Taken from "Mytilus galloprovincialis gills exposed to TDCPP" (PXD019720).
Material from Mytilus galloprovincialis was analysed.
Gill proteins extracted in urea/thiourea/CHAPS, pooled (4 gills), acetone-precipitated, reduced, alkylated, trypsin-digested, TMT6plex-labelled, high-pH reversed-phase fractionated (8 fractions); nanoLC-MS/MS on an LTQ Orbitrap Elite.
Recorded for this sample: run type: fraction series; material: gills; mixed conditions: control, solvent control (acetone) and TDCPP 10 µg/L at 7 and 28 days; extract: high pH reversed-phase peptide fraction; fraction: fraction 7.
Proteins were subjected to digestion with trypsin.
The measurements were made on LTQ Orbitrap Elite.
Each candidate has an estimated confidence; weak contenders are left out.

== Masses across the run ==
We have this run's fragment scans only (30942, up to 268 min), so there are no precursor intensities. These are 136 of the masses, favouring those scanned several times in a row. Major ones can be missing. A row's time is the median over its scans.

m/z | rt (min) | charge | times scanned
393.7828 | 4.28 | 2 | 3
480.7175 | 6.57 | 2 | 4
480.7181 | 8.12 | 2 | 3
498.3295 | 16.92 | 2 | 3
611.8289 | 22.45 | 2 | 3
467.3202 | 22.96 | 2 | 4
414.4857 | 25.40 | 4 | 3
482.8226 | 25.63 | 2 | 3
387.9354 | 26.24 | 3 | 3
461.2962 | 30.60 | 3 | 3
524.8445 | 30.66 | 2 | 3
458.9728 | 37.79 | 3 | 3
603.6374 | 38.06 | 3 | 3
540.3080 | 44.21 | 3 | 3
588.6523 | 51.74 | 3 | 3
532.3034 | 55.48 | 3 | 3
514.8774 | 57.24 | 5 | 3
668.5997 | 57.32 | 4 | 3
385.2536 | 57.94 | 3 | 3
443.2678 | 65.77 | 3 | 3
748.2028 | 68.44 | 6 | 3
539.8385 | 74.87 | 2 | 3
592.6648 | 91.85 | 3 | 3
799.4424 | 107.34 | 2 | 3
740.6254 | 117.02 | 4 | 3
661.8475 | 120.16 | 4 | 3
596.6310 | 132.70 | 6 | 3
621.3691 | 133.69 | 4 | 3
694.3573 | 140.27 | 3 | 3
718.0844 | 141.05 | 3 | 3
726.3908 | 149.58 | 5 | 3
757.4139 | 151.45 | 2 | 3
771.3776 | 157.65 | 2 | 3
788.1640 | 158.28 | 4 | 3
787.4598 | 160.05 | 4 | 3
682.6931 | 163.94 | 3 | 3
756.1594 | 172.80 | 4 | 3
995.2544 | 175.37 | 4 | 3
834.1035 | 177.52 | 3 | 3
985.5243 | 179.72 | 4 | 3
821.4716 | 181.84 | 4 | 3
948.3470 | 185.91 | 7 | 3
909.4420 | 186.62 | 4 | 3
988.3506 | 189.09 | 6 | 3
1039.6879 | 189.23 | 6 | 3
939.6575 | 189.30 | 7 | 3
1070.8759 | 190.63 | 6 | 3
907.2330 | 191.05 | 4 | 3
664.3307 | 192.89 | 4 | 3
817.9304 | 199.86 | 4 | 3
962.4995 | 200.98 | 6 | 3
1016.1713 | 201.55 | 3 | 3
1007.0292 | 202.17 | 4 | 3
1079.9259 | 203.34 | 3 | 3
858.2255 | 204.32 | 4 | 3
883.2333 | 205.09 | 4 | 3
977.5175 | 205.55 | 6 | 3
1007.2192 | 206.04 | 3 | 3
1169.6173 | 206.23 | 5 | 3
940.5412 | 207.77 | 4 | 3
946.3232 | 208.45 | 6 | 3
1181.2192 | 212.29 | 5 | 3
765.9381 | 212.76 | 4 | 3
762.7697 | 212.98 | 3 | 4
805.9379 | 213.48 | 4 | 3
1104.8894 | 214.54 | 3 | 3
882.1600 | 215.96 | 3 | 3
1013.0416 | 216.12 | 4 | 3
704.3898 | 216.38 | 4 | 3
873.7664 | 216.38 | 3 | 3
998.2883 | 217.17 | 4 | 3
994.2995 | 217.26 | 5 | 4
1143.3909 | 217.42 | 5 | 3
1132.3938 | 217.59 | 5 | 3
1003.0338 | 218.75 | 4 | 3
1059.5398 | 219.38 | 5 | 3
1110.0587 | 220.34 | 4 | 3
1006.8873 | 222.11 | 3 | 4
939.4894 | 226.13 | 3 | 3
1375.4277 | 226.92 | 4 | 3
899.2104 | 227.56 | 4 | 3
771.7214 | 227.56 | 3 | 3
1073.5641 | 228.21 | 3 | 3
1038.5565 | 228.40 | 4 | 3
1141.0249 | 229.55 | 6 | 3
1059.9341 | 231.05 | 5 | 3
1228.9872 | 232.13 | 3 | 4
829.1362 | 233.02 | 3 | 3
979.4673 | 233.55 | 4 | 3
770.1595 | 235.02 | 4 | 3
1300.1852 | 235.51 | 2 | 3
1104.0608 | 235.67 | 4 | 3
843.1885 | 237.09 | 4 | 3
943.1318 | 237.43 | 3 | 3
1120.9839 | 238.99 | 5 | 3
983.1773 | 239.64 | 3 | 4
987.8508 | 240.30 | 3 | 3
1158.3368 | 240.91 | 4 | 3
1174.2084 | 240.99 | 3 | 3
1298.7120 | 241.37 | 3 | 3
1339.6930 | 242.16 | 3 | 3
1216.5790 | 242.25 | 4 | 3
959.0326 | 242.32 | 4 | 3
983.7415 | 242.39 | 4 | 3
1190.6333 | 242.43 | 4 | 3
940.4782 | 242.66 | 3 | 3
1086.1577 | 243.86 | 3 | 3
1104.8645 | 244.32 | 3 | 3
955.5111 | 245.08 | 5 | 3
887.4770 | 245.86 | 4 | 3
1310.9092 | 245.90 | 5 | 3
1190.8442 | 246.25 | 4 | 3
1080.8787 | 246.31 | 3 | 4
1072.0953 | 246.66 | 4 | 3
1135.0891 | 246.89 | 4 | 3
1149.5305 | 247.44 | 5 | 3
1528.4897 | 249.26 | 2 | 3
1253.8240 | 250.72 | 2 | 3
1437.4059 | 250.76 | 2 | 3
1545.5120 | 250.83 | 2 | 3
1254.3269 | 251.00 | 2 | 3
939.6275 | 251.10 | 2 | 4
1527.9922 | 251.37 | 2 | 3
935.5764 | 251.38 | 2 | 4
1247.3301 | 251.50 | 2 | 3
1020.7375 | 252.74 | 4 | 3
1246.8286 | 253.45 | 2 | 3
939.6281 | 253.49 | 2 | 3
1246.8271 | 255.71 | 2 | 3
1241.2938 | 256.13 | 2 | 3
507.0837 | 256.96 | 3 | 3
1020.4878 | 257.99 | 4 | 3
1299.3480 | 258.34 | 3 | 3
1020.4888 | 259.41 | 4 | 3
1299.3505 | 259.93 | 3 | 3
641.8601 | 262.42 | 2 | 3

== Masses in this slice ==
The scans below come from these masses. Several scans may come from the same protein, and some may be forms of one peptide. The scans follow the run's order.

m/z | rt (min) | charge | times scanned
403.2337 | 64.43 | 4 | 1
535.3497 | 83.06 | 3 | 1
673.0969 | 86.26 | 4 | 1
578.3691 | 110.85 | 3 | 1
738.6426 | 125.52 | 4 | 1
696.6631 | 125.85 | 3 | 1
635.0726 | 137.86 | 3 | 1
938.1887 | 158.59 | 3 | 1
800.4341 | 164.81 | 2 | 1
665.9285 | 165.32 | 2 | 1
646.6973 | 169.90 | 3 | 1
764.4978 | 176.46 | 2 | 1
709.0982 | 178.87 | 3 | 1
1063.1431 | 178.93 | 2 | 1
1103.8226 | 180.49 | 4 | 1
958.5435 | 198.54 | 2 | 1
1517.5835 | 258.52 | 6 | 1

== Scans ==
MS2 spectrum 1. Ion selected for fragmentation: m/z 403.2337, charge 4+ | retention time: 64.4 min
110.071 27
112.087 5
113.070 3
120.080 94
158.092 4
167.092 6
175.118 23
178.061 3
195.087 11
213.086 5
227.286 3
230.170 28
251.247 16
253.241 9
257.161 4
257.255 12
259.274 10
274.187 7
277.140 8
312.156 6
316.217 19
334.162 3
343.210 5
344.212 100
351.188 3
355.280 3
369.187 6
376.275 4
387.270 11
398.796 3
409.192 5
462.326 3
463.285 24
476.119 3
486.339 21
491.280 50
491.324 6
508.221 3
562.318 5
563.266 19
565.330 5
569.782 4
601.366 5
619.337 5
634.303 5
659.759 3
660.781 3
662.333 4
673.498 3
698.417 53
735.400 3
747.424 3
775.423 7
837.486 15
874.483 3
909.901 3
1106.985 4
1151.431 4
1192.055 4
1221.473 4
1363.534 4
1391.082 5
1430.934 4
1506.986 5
Interpreted peaks:
175.118 → y1
274.187 → y2
387.270 → y3
486.339 → y4
601.366 → y5
698.417 → y6
344.212 → b1
491.280 → b2
562.318 → b3
619.337 → b4
158.092 → y1-NH3
257.161 → y2-NH3
837.486 → y7-NH3
316.217 → a1
463.285 → a2
167.092 → internal GH-CO
195.087 → internal GH
213.086 → internal PD
312.156 → internal PDV
351.188 → internal GHR
369.187 → internal RPD
110.071 → immonium H
112.087 → immonium R-NH3
120.080 → immonium F
230.170 → intact tag
Possible peptides:
#1 (+229.16)-NFAGHRPDVLVR: 0.99
Protein: Uncharacterized protein (MGAL_10B021315, A0A8B6DQ74)

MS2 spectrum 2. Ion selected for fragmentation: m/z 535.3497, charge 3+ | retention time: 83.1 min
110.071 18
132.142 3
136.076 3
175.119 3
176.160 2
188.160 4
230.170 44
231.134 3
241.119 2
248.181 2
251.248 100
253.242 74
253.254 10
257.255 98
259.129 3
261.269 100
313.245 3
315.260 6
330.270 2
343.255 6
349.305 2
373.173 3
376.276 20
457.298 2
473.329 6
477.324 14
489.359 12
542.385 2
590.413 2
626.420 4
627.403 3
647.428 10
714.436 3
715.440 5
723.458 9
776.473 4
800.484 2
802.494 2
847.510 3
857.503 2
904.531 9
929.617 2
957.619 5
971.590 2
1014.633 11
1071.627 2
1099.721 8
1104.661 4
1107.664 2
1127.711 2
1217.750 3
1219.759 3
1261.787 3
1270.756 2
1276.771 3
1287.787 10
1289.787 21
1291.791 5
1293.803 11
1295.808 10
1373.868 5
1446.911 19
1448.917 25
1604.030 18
Interpreted peaks:
376.276 → y1
477.324 → y2
590.413 → y3
647.428 → y4
776.473 → y5
847.510 → y6
904.531 → y7
1261.787 → y8
343.255 → b1
957.619 → b5
1014.633 → b6
1127.711 → b7
315.260 → a1
929.617 → a5
1099.721 → a7
1604.030 → prec
230.170 → intact tag
Possible peptides:
#1 (+229.16)-LK(+229.16)GAEGITK(+229.16): 0.90
Protein: Lethal(2) giant larvae protein (MGAL_10B072131, A0A8B6C4P6)

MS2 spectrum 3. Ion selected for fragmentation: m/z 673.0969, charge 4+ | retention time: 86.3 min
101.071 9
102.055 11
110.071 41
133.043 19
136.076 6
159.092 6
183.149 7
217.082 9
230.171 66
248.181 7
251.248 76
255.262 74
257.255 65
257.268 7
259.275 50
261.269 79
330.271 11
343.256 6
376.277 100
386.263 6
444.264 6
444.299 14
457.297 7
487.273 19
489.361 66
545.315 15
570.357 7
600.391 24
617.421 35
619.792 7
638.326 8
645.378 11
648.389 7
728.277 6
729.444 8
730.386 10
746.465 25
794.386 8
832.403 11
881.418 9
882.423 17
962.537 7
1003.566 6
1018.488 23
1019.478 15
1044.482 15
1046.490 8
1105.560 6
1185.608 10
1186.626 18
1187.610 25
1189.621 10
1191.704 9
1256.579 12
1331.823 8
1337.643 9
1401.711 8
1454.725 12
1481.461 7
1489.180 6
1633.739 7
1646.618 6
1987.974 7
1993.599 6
Interpreted peaks:
376.277 → y1
489.361 → y2
617.421 → y3
746.465 → y4
962.537 → y6
487.273 → b3
794.386 → b6
881.418 → b7
1018.488 → b8
1256.579 → b10
1454.725 → b12
600.391 → y3-NH3
729.444 → y4-NH3
619.792 → b10-H2O++
1337.643 → b11-H2O
101.071 → immonium Q
102.055 → immonium E
110.071 → immonium H
133.043 → immonium C(cam)
136.076 → immonium Y
230.171 → intact tag
Possible peptides:
#1 (+229.16)-AADYSGSHHTVVIC(+57.02)SEEQLK(+229.16): 0.99
Protein: Lethal(2) giant larvae protein (MGAL_10B072131, A0A8B6C4P6)

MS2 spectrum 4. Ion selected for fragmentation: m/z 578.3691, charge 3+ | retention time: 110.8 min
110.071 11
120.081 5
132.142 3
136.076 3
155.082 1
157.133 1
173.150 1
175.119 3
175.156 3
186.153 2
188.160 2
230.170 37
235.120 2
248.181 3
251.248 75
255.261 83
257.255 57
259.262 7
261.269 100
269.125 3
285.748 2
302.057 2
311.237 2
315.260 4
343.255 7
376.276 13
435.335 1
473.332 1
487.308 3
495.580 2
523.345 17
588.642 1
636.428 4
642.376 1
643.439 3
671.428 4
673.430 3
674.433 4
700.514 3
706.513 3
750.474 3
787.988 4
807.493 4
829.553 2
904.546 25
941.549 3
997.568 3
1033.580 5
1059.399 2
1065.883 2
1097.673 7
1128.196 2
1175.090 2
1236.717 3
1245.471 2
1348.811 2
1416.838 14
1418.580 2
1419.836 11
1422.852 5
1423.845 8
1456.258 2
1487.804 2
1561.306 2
Interpreted peaks:
376.276 → y1
523.345 → y2
636.428 → y3
750.474 → y4
807.493 → y5
904.546 → y6
1033.580 → y7
343.255 → b1
700.514 → b2
829.553 → b3
1097.673 → b6
315.260 → a1
120.081 → immonium F
230.170 → intact tag
Possible peptides:
#1 (+229.16)-IK(+229.16)EPGNIFK(+229.16): 0.99
Protein: Integrin alpha 8 (MGAL_10B061262, A0A8B6HS10)

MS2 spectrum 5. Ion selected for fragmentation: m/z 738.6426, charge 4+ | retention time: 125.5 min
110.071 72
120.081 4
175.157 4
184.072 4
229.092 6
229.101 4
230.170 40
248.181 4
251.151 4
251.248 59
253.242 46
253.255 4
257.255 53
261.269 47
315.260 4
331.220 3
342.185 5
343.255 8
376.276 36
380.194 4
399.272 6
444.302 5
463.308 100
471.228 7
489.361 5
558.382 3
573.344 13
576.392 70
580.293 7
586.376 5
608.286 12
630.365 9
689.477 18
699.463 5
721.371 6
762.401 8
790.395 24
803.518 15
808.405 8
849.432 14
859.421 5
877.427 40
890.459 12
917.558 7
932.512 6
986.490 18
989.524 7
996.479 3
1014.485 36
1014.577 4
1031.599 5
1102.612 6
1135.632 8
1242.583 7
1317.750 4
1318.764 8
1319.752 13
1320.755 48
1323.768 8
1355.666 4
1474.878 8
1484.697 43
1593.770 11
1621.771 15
Interpreted peaks:
376.276 → y1
463.308 → y2
576.392 → y3
689.477 → y4
803.518 → y5
917.558 → y6
1031.599 → y7
331.220 → b1
444.302 → b2
573.344 → b3
630.365 → b4
790.395 → b5
877.427 → b6
1014.485 → b7
1242.583 → b9
1355.666 → b10
1484.697 → b11
1621.771 → b12
859.421 → b21+++
558.382 → y3-H2O
1014.577 → y7-NH3
996.479 → b7-H2O
762.401 → a5
849.432 → a6
986.490 → a7
1593.770 → a12
229.092 → internal NN
229.101 → internal PM
251.151 → internal HL
342.185 → internal PML
380.194 → internal LEH
471.228 → internal PMLE
608.286 → internal PMLEH
721.371 → internal PMLEHL
110.071 → immonium H
230.170 → intact tag
Possible peptides:
#1 (+229.16)-TLEGC(+57.02)SHPMLEHLSVNNNLISK(+229.16): 0.99
Protein: Leucine-rich repeat-containing protein 23 (MGAL_10B078469, A0A8B6G4D5)

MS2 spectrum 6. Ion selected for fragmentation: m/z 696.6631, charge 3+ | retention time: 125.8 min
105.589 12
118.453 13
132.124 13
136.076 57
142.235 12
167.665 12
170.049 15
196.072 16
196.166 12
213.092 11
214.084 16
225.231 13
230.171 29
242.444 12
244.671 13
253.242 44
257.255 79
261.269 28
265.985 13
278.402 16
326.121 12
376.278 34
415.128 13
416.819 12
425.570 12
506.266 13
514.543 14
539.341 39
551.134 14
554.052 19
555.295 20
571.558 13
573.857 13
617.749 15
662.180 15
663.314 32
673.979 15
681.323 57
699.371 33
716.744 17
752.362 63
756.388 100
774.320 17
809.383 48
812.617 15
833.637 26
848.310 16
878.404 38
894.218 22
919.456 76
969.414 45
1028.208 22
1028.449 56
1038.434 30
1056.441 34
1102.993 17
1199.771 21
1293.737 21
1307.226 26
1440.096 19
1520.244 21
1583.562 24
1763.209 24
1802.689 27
Interpreted peaks:
376.278 → y1
539.341 → y2
699.371 → y3
756.388 → y4
919.456 → y5
681.323 → b4
752.362 → b5
809.383 → b6
969.414 → b7
1056.441 → b8
663.314 → b4-H2O
1038.434 → b8-H2O
1028.449 → a8
136.076 → immonium Y
230.171 → intact tag
Possible peptides:
#1 (+229.16)-FC(+57.02)GSAGC(+57.02)SLYGC(+57.02)YK(+229.16): 0.99
Protein: Myticin C (mync_MYTGA, A7DWX0)

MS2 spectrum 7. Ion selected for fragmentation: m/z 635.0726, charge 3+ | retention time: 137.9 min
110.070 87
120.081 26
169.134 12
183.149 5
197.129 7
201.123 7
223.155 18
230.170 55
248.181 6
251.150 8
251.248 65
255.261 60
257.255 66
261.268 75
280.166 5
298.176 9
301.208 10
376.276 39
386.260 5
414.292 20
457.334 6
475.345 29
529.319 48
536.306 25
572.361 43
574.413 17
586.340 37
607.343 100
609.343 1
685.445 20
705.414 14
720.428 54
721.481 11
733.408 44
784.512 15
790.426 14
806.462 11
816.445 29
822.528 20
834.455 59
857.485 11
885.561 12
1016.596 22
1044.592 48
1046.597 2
Interpreted peaks:
376.276 → y1
475.345 → y2
574.413 → y3
721.481 → y4
822.528 → y5
457.334 → b2
572.361 → b3
685.445 → b4
784.512 → b5
885.561 → b6
120.081 → immonium F
230.170 → intact tag
Possible peptides:
#1 VK(+229.16)DIVTPVTFVVK(+229.16): 0.99
Protein: Integrin alpha 9 (MGAL_10B013679, A0A8B6HJY6)

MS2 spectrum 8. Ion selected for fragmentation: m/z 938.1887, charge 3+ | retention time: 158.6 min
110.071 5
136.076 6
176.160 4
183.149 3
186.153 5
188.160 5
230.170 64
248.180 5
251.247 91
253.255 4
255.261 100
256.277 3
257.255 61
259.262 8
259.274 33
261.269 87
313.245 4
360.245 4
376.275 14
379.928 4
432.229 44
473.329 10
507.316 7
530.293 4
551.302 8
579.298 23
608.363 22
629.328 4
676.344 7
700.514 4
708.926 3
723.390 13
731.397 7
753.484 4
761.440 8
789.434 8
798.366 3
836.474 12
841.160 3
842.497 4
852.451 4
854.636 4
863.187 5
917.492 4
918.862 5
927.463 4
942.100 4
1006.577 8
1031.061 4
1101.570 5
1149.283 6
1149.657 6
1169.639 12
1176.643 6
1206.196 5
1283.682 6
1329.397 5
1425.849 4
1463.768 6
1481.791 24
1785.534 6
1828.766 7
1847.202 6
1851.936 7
Interpreted peaks:
376.275 → y1
507.316 → y2
608.363 → y3
723.390 → y4
836.474 → y5
1006.577 → y7
1169.639 → y8
1283.682 → y9
1481.791 → y11
432.229 → b2
579.298 → b3
676.344 → b4
789.434 → b5
917.492 → b6
1463.768 → y11-H2O
551.302 → a3
761.440 → a5
753.484 → internal PLQGK(+229.16)
136.076 → immonium Y
230.170 → intact tag
Possible peptides:
#1 (+229.16)-SDFPLQGK(+229.16)PTNYGLLDTMK(+229.16): 0.99
Protein: Uncharacterized protein (MGAL_10B021315, A0A8B6DQ74)

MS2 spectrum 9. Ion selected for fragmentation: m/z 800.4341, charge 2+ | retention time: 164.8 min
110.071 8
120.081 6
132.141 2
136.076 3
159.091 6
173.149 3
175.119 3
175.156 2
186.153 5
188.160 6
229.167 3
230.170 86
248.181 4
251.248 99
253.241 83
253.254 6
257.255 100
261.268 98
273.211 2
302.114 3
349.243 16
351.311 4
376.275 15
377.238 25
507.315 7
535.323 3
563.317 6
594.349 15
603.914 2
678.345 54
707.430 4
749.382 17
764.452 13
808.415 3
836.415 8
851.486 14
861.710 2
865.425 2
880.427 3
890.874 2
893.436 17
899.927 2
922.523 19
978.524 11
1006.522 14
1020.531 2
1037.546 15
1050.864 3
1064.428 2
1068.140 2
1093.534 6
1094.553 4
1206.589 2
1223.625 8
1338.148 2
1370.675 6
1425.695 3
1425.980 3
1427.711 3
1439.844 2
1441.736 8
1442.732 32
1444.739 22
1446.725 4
Interpreted peaks:
376.275 → y1
507.315 → y2
594.349 → y3
707.430 → y4
764.452 → y5
851.486 → y6
922.523 → y7
1037.546 → y8
1223.625 → y9
377.238 → b1
563.317 → b2
678.345 → b3
749.382 → b4
836.415 → b5
893.436 → b6
1006.522 → b7
1020.531 → y8-NH3
1206.589 → b9-H2O
349.243 → a1
535.323 → a2
808.415 → a5
978.524 → a7
120.081 → immonium F
159.091 → immonium W
230.170 → intact tag
Possible peptides:
#1 (+229.16)-FWDASGLSMK(+229.16): 0.99
Protein: Lethal(2) giant larvae protein (MGAL_10B072131, A0A8B6C4P6)

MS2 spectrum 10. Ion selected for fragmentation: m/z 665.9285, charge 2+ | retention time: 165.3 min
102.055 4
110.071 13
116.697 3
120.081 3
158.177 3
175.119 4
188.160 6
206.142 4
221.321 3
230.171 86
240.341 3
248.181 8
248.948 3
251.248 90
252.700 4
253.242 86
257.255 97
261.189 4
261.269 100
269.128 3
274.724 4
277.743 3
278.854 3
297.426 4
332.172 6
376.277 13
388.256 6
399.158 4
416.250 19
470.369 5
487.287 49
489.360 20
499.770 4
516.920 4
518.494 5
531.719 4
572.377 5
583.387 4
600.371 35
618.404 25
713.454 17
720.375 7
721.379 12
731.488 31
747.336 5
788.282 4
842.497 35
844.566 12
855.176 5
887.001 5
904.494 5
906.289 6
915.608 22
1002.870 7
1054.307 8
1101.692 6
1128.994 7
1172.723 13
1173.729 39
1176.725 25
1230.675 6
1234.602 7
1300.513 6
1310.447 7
Interpreted peaks:
376.277 → y1
489.360 → y2
618.404 → y3
731.488 → y4
844.566 → y5
915.608 → y6
416.250 → b1
487.287 → b2
600.371 → b3
713.454 → b4
842.497 → b5
388.256 → a1
572.377 → a3
102.055 → immonium E
230.171 → intact tag
Possible peptides:
#1 (+229.16)-WAIIEIK(+229.16): 0.99
Protein: Integrin alpha 8 (MGAL_10B061262, A0A8B6HS10)

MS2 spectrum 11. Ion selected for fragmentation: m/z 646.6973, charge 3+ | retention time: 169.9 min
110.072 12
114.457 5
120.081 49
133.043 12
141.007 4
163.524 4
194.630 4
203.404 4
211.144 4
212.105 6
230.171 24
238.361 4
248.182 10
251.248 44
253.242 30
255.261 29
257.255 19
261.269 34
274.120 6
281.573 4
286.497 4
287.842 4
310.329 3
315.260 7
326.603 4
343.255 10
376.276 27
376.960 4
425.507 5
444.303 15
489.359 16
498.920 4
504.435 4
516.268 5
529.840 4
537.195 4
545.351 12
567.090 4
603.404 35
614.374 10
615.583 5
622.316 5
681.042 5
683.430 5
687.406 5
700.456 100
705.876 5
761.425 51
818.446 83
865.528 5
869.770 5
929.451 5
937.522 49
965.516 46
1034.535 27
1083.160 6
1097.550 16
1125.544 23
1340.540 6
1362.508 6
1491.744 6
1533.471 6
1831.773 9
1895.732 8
Interpreted peaks:
376.276 → y1
489.359 → y2
603.404 → y3
700.456 → y4
343.255 → b1
444.303 → b2
545.351 → b3
761.425 → b5
818.446 → b6
965.516 → b7
1125.544 → b8
683.430 → y4-NH3
315.260 → a1
937.522 → a7
1097.550 → a8
211.144 → internal LP
212.105 → internal PN
274.120 → internal C(+57.02)L
120.081 → immonium F
133.043 → immonium C(cam)
230.171 → intact tag
Possible peptides:
#1 (+229.16)-LTTTDGFC(+57.02)LPNLK(+229.16): 0.99
Protein: Leucine-rich repeat-containing protein 23 (MGAL_10B078469, A0A8B6G4D5)

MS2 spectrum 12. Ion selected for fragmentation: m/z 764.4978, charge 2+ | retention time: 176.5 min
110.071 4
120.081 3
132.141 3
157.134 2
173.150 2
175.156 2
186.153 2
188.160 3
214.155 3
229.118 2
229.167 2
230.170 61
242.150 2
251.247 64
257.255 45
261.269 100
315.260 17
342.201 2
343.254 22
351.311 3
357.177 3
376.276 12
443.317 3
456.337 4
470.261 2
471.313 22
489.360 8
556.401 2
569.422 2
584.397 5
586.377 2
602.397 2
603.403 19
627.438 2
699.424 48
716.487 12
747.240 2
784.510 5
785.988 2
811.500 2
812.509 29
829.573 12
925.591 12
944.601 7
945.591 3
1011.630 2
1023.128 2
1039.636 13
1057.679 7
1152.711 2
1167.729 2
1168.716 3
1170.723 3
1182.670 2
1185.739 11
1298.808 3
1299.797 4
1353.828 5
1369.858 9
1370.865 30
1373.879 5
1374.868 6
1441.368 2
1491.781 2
Interpreted peaks:
376.276 → y1
489.360 → y2
603.403 → y3
716.487 → y4
829.573 → y5
944.601 → y6
1057.679 → y7
1185.739 → y8
343.254 → b1
471.313 → b2
584.397 → b3
699.424 → b4
812.509 → b5
925.591 → b6
1039.636 → b7
1152.711 → b8
586.377 → y3-NH3
1167.729 → y8-H2O
1168.716 → y8-NH3
315.260 → a1
443.317 → a2
556.401 → a3
784.510 → a5
342.201 → internal IDL
357.177 → internal QID
470.261 → internal QIDL
230.170 → intact tag
Possible peptides:
#1 (+229.16)-IQIDLINLK(+229.16): 0.99
Protein: C-type lectin domain-containing protein (AM593_10450, A0A3L5TS86)

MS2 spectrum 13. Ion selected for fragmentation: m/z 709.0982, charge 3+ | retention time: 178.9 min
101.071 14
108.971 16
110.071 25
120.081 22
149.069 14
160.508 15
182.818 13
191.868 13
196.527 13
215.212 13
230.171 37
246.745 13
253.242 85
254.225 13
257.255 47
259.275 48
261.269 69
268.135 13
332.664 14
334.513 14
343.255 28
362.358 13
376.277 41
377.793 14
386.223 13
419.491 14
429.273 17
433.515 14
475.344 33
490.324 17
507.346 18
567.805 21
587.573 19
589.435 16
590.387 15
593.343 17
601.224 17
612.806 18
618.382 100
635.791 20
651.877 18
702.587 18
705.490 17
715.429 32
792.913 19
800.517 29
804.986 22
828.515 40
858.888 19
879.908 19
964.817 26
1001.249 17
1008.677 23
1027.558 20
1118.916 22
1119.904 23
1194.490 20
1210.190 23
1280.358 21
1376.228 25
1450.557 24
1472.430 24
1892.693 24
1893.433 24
Interpreted peaks:
376.277 → y1
475.344 → y2
343.255 → b1
490.324 → b2
618.382 → b3
715.429 → b4
828.515 → b5
590.387 → a3
101.071 → immonium Q
120.081 → immonium F
230.171 → intact tag
Possible peptides:
#1 (+229.16)-IFQPLPGQGQLELVK(+229.16): 0.99
Protein: Cystatin domain-containing protein (MGAL_10B032146, A0A8B6CUI6)

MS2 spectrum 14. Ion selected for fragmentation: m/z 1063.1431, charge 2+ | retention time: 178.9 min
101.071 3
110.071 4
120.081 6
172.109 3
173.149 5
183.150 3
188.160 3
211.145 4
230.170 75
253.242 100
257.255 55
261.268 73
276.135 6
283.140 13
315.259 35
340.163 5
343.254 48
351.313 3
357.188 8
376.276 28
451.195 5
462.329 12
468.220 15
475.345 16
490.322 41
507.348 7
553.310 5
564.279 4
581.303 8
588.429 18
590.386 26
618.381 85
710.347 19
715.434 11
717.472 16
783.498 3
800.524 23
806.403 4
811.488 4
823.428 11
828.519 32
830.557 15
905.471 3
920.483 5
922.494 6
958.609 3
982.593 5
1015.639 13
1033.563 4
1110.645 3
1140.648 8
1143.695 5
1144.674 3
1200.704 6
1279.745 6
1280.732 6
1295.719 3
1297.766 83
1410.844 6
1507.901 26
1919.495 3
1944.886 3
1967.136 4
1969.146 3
Same neutral mass as scan 13, at another charge and at about the same time. Recurring here: that scan's b1, b2, b3, b4, b5, y1 and y2.
Interpreted peaks:
376.276 → y1
475.345 → y2
588.429 → y3
717.472 → y4
830.557 → y5
958.609 → y6
1015.639 → y7
1143.695 → y8
1297.766 → y10
1410.844 → y11
1507.901 → y12
343.254 → b1
490.322 → b2
618.381 → b3
715.434 → b4
828.519 → b5
982.593 → b7
1110.645 → b8
1280.732 → y10-NH3
811.488 → b5-NH3
315.259 → a1
462.329 → a2
590.386 → a3
800.524 → a5
183.150 → internal PL-CO
211.145 → internal PL
276.135 → internal FQ
283.140 → internal PGQ
340.163 → internal PGQG
468.220 → internal PGQGQ
581.303 → internal PGQGQL
101.071 → immonium Q
120.081 → immonium F
230.170 → intact tag
Possible peptides:
#1 (+229.16)-IFQPLPGQGQLELVK(+229.16): 0.99
Protein: Cystatin domain-containing protein (MGAL_10B032146, A0A8B6CUI6)

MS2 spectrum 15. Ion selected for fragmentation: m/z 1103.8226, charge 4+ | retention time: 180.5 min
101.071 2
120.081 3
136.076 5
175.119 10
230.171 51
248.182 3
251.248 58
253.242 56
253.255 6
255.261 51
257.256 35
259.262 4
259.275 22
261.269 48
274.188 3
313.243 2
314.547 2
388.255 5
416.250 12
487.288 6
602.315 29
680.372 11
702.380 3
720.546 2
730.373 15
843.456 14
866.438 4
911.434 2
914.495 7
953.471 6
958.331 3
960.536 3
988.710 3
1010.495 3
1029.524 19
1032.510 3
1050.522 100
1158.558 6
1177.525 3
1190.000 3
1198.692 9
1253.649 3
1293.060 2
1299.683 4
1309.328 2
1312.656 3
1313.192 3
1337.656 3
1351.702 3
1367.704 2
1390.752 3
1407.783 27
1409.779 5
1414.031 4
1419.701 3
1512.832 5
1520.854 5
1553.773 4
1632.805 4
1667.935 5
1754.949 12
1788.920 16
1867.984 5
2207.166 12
Interpreted peaks:
175.119 → y1
274.188 → y2
680.372 → y6
866.438 → y8
953.471 → y9
1050.522 → y10
1407.783 → y11
1520.854 → y12
1667.935 → y13
1309.328 → y31+++
416.250 → b1
487.288 → b2
602.315 → b3
730.373 → b4
843.456 → b5
914.495 → b6
1029.524 → b7
1158.558 → b8
1788.920 → b12
1032.510 → y10-H2O
1390.752 → y11-NH3
388.255 → a1
702.380 → a4
101.071 → immonium Q
120.081 → immonium F
136.076 → immonium Y
230.171 → intact tag
Possible peptides:
#1 (+229.16)-WADQIADETK(+229.16)GDYLSTYQNSFIK(+229.16)PSGEAFTSVR: 0.99
Protein: Uncharacterized protein (MGAL_10B021315, A0A8B6DQ74)

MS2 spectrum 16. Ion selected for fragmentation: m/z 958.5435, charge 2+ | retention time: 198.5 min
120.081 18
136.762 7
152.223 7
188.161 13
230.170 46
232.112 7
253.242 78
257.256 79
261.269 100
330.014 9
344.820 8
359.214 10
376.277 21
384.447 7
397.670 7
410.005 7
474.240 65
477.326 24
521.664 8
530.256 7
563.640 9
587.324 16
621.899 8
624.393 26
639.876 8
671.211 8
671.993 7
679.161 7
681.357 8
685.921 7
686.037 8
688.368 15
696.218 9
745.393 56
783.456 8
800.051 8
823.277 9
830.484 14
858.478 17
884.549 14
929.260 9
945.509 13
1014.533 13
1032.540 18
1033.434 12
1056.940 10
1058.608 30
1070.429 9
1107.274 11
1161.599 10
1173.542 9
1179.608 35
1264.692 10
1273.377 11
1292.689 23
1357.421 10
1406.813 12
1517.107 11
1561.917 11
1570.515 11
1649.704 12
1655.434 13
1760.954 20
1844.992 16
Interpreted peaks:
376.277 → y1
477.326 → y2
624.393 → y3
884.549 → y5
1058.608 → y7
359.214 → b1
474.240 → b2
587.324 → b3
688.368 → b4
745.393 → b5
858.478 → b6
945.509 → b7
1032.540 → b8
1179.608 → b9
1292.689 → b10
1014.533 → b8-H2O
1161.599 → b9-H2O
830.484 → a6
1264.692 → a10
120.081 → immonium F
230.170 → intact tag
Possible peptides:
#1 (+229.16)-EDITGISSFIFTK(+229.16): 0.99
Protein: Lethal(2) giant larvae protein (MGAL_10B072131, A0A8B6C4P6)

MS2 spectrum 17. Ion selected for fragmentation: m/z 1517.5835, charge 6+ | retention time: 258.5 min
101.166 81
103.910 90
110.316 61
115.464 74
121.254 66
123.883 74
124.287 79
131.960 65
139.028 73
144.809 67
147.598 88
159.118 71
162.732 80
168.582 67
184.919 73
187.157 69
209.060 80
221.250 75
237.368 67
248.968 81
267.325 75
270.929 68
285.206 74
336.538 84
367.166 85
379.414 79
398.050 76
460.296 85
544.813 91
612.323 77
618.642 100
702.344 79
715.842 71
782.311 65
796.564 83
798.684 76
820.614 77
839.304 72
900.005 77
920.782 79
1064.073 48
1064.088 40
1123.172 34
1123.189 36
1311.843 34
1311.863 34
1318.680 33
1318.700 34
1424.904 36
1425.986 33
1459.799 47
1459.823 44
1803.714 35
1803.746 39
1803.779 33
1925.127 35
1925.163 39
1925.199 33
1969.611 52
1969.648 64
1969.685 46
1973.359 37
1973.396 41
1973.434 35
Interpreted peaks: -
Possible peptides: no peptide assigned

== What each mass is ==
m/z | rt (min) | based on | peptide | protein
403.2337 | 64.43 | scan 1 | (+229.16)-NFAGHRPDVLVR | Uncharacterized protein (A0A8B6DQ74)
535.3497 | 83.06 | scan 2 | (+229.16)-LK(+229.16)GAEGITK(+229.16) | Lethal(2) giant larvae protein (A0A8B6C4P6)
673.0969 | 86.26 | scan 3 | (+229.16)-AADYSGSHHTVVIC(+57.02)SEEQLK(+229.16) | Lethal(2) giant larvae protein (A0A8B6C4P6)
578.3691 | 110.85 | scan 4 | (+229.16)-IK(+229.16)EPGNIFK(+229.16) | Integrin alpha 8 (A0A8B6HS10)
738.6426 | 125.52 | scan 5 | (+229.16)-TLEGC(+57.02)SHPMLEHLSVNNNLISK(+229.16) | Leucine-rich repeat-containing protein 23 (A0A8B6G4D5)
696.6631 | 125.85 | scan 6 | (+229.16)-FC(+57.02)GSAGC(+57.02)SLYGC(+57.02)YK(+229.16) | Myticin C (A7DWX0)
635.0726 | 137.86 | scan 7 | VK(+229.16)DIVTPVTFVVK(+229.16) | Integrin alpha 9 (A0A8B6HJY6)
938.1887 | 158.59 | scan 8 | (+229.16)-SDFPLQGK(+229.16)PTNYGLLDTMK(+229.16) | Uncharacterized protein (A0A8B6DQ74)
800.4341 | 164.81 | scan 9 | (+229.16)-FWDASGLSMK(+229.16) | Lethal(2) giant larvae protein (A0A8B6C4P6)
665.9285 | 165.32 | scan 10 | (+229.16)-WAIIEIK(+229.16) | Integrin alpha 8 (A0A8B6HS10)
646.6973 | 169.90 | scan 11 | (+229.16)-LTTTDGFC(+57.02)LPNLK(+229.16) | Leucine-rich repeat-containing protein 23 (A0A8B6G4D5)
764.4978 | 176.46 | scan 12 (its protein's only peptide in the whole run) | (+229.16)-IQIDLINLK(+229.16) | C-type lectin domain-containing protein (A0A3L5TS86) (rests on one peptide)
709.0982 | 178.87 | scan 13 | (+229.16)-IFQPLPGQGQLELVK(+229.16) | Cystatin domain-containing protein (A0A8B6CUI6)
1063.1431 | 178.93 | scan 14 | (+229.16)-IFQPLPGQGQLELVK(+229.16) | Cystatin domain-containing protein (A0A8B6CUI6)
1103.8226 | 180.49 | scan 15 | (+229.16)-WADQIADETK(+229.16)GDYLSTYQNSFIK(+229.16)PSGEAFTSVR | Uncharacterized protein (A0A8B6DQ74)
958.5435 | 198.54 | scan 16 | (+229.16)-EDITGISSFIFTK(+229.16) | Lethal(2) giant larvae protein (A0A8B6C4P6)
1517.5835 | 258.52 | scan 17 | unknown | -

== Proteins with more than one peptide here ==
- Scans 1, 8 and 15: 3 peptides of Uncharacterized protein (MGAL_10B021315, A0A8B6DQ74). These scans cover residues 53-64, 126-144 and 147-179 of its 222 residues.
- Scans 2, 3, 9 and 16: 4 peptides of Lethal(2) giant larvae protein (MGAL_10B072131, A0A8B6C4P6). These scans cover residues 145-153, 167-176, 476-495 and 568-580 of its 789 residues.
- Scans 4 and 10: 2 peptides of Integrin alpha 8 (MGAL_10B061262, A0A8B6HS10). These scans cover residues 65-73 and 945-951 of its 1093 residues.
- Scans 5 and 11: 2 peptides of Leucine-rich repeat-containing protein 23 (MGAL_10B078469, A0A8B6G4D5). These scans cover residues 154-175 and 197-209 of its 354 residues.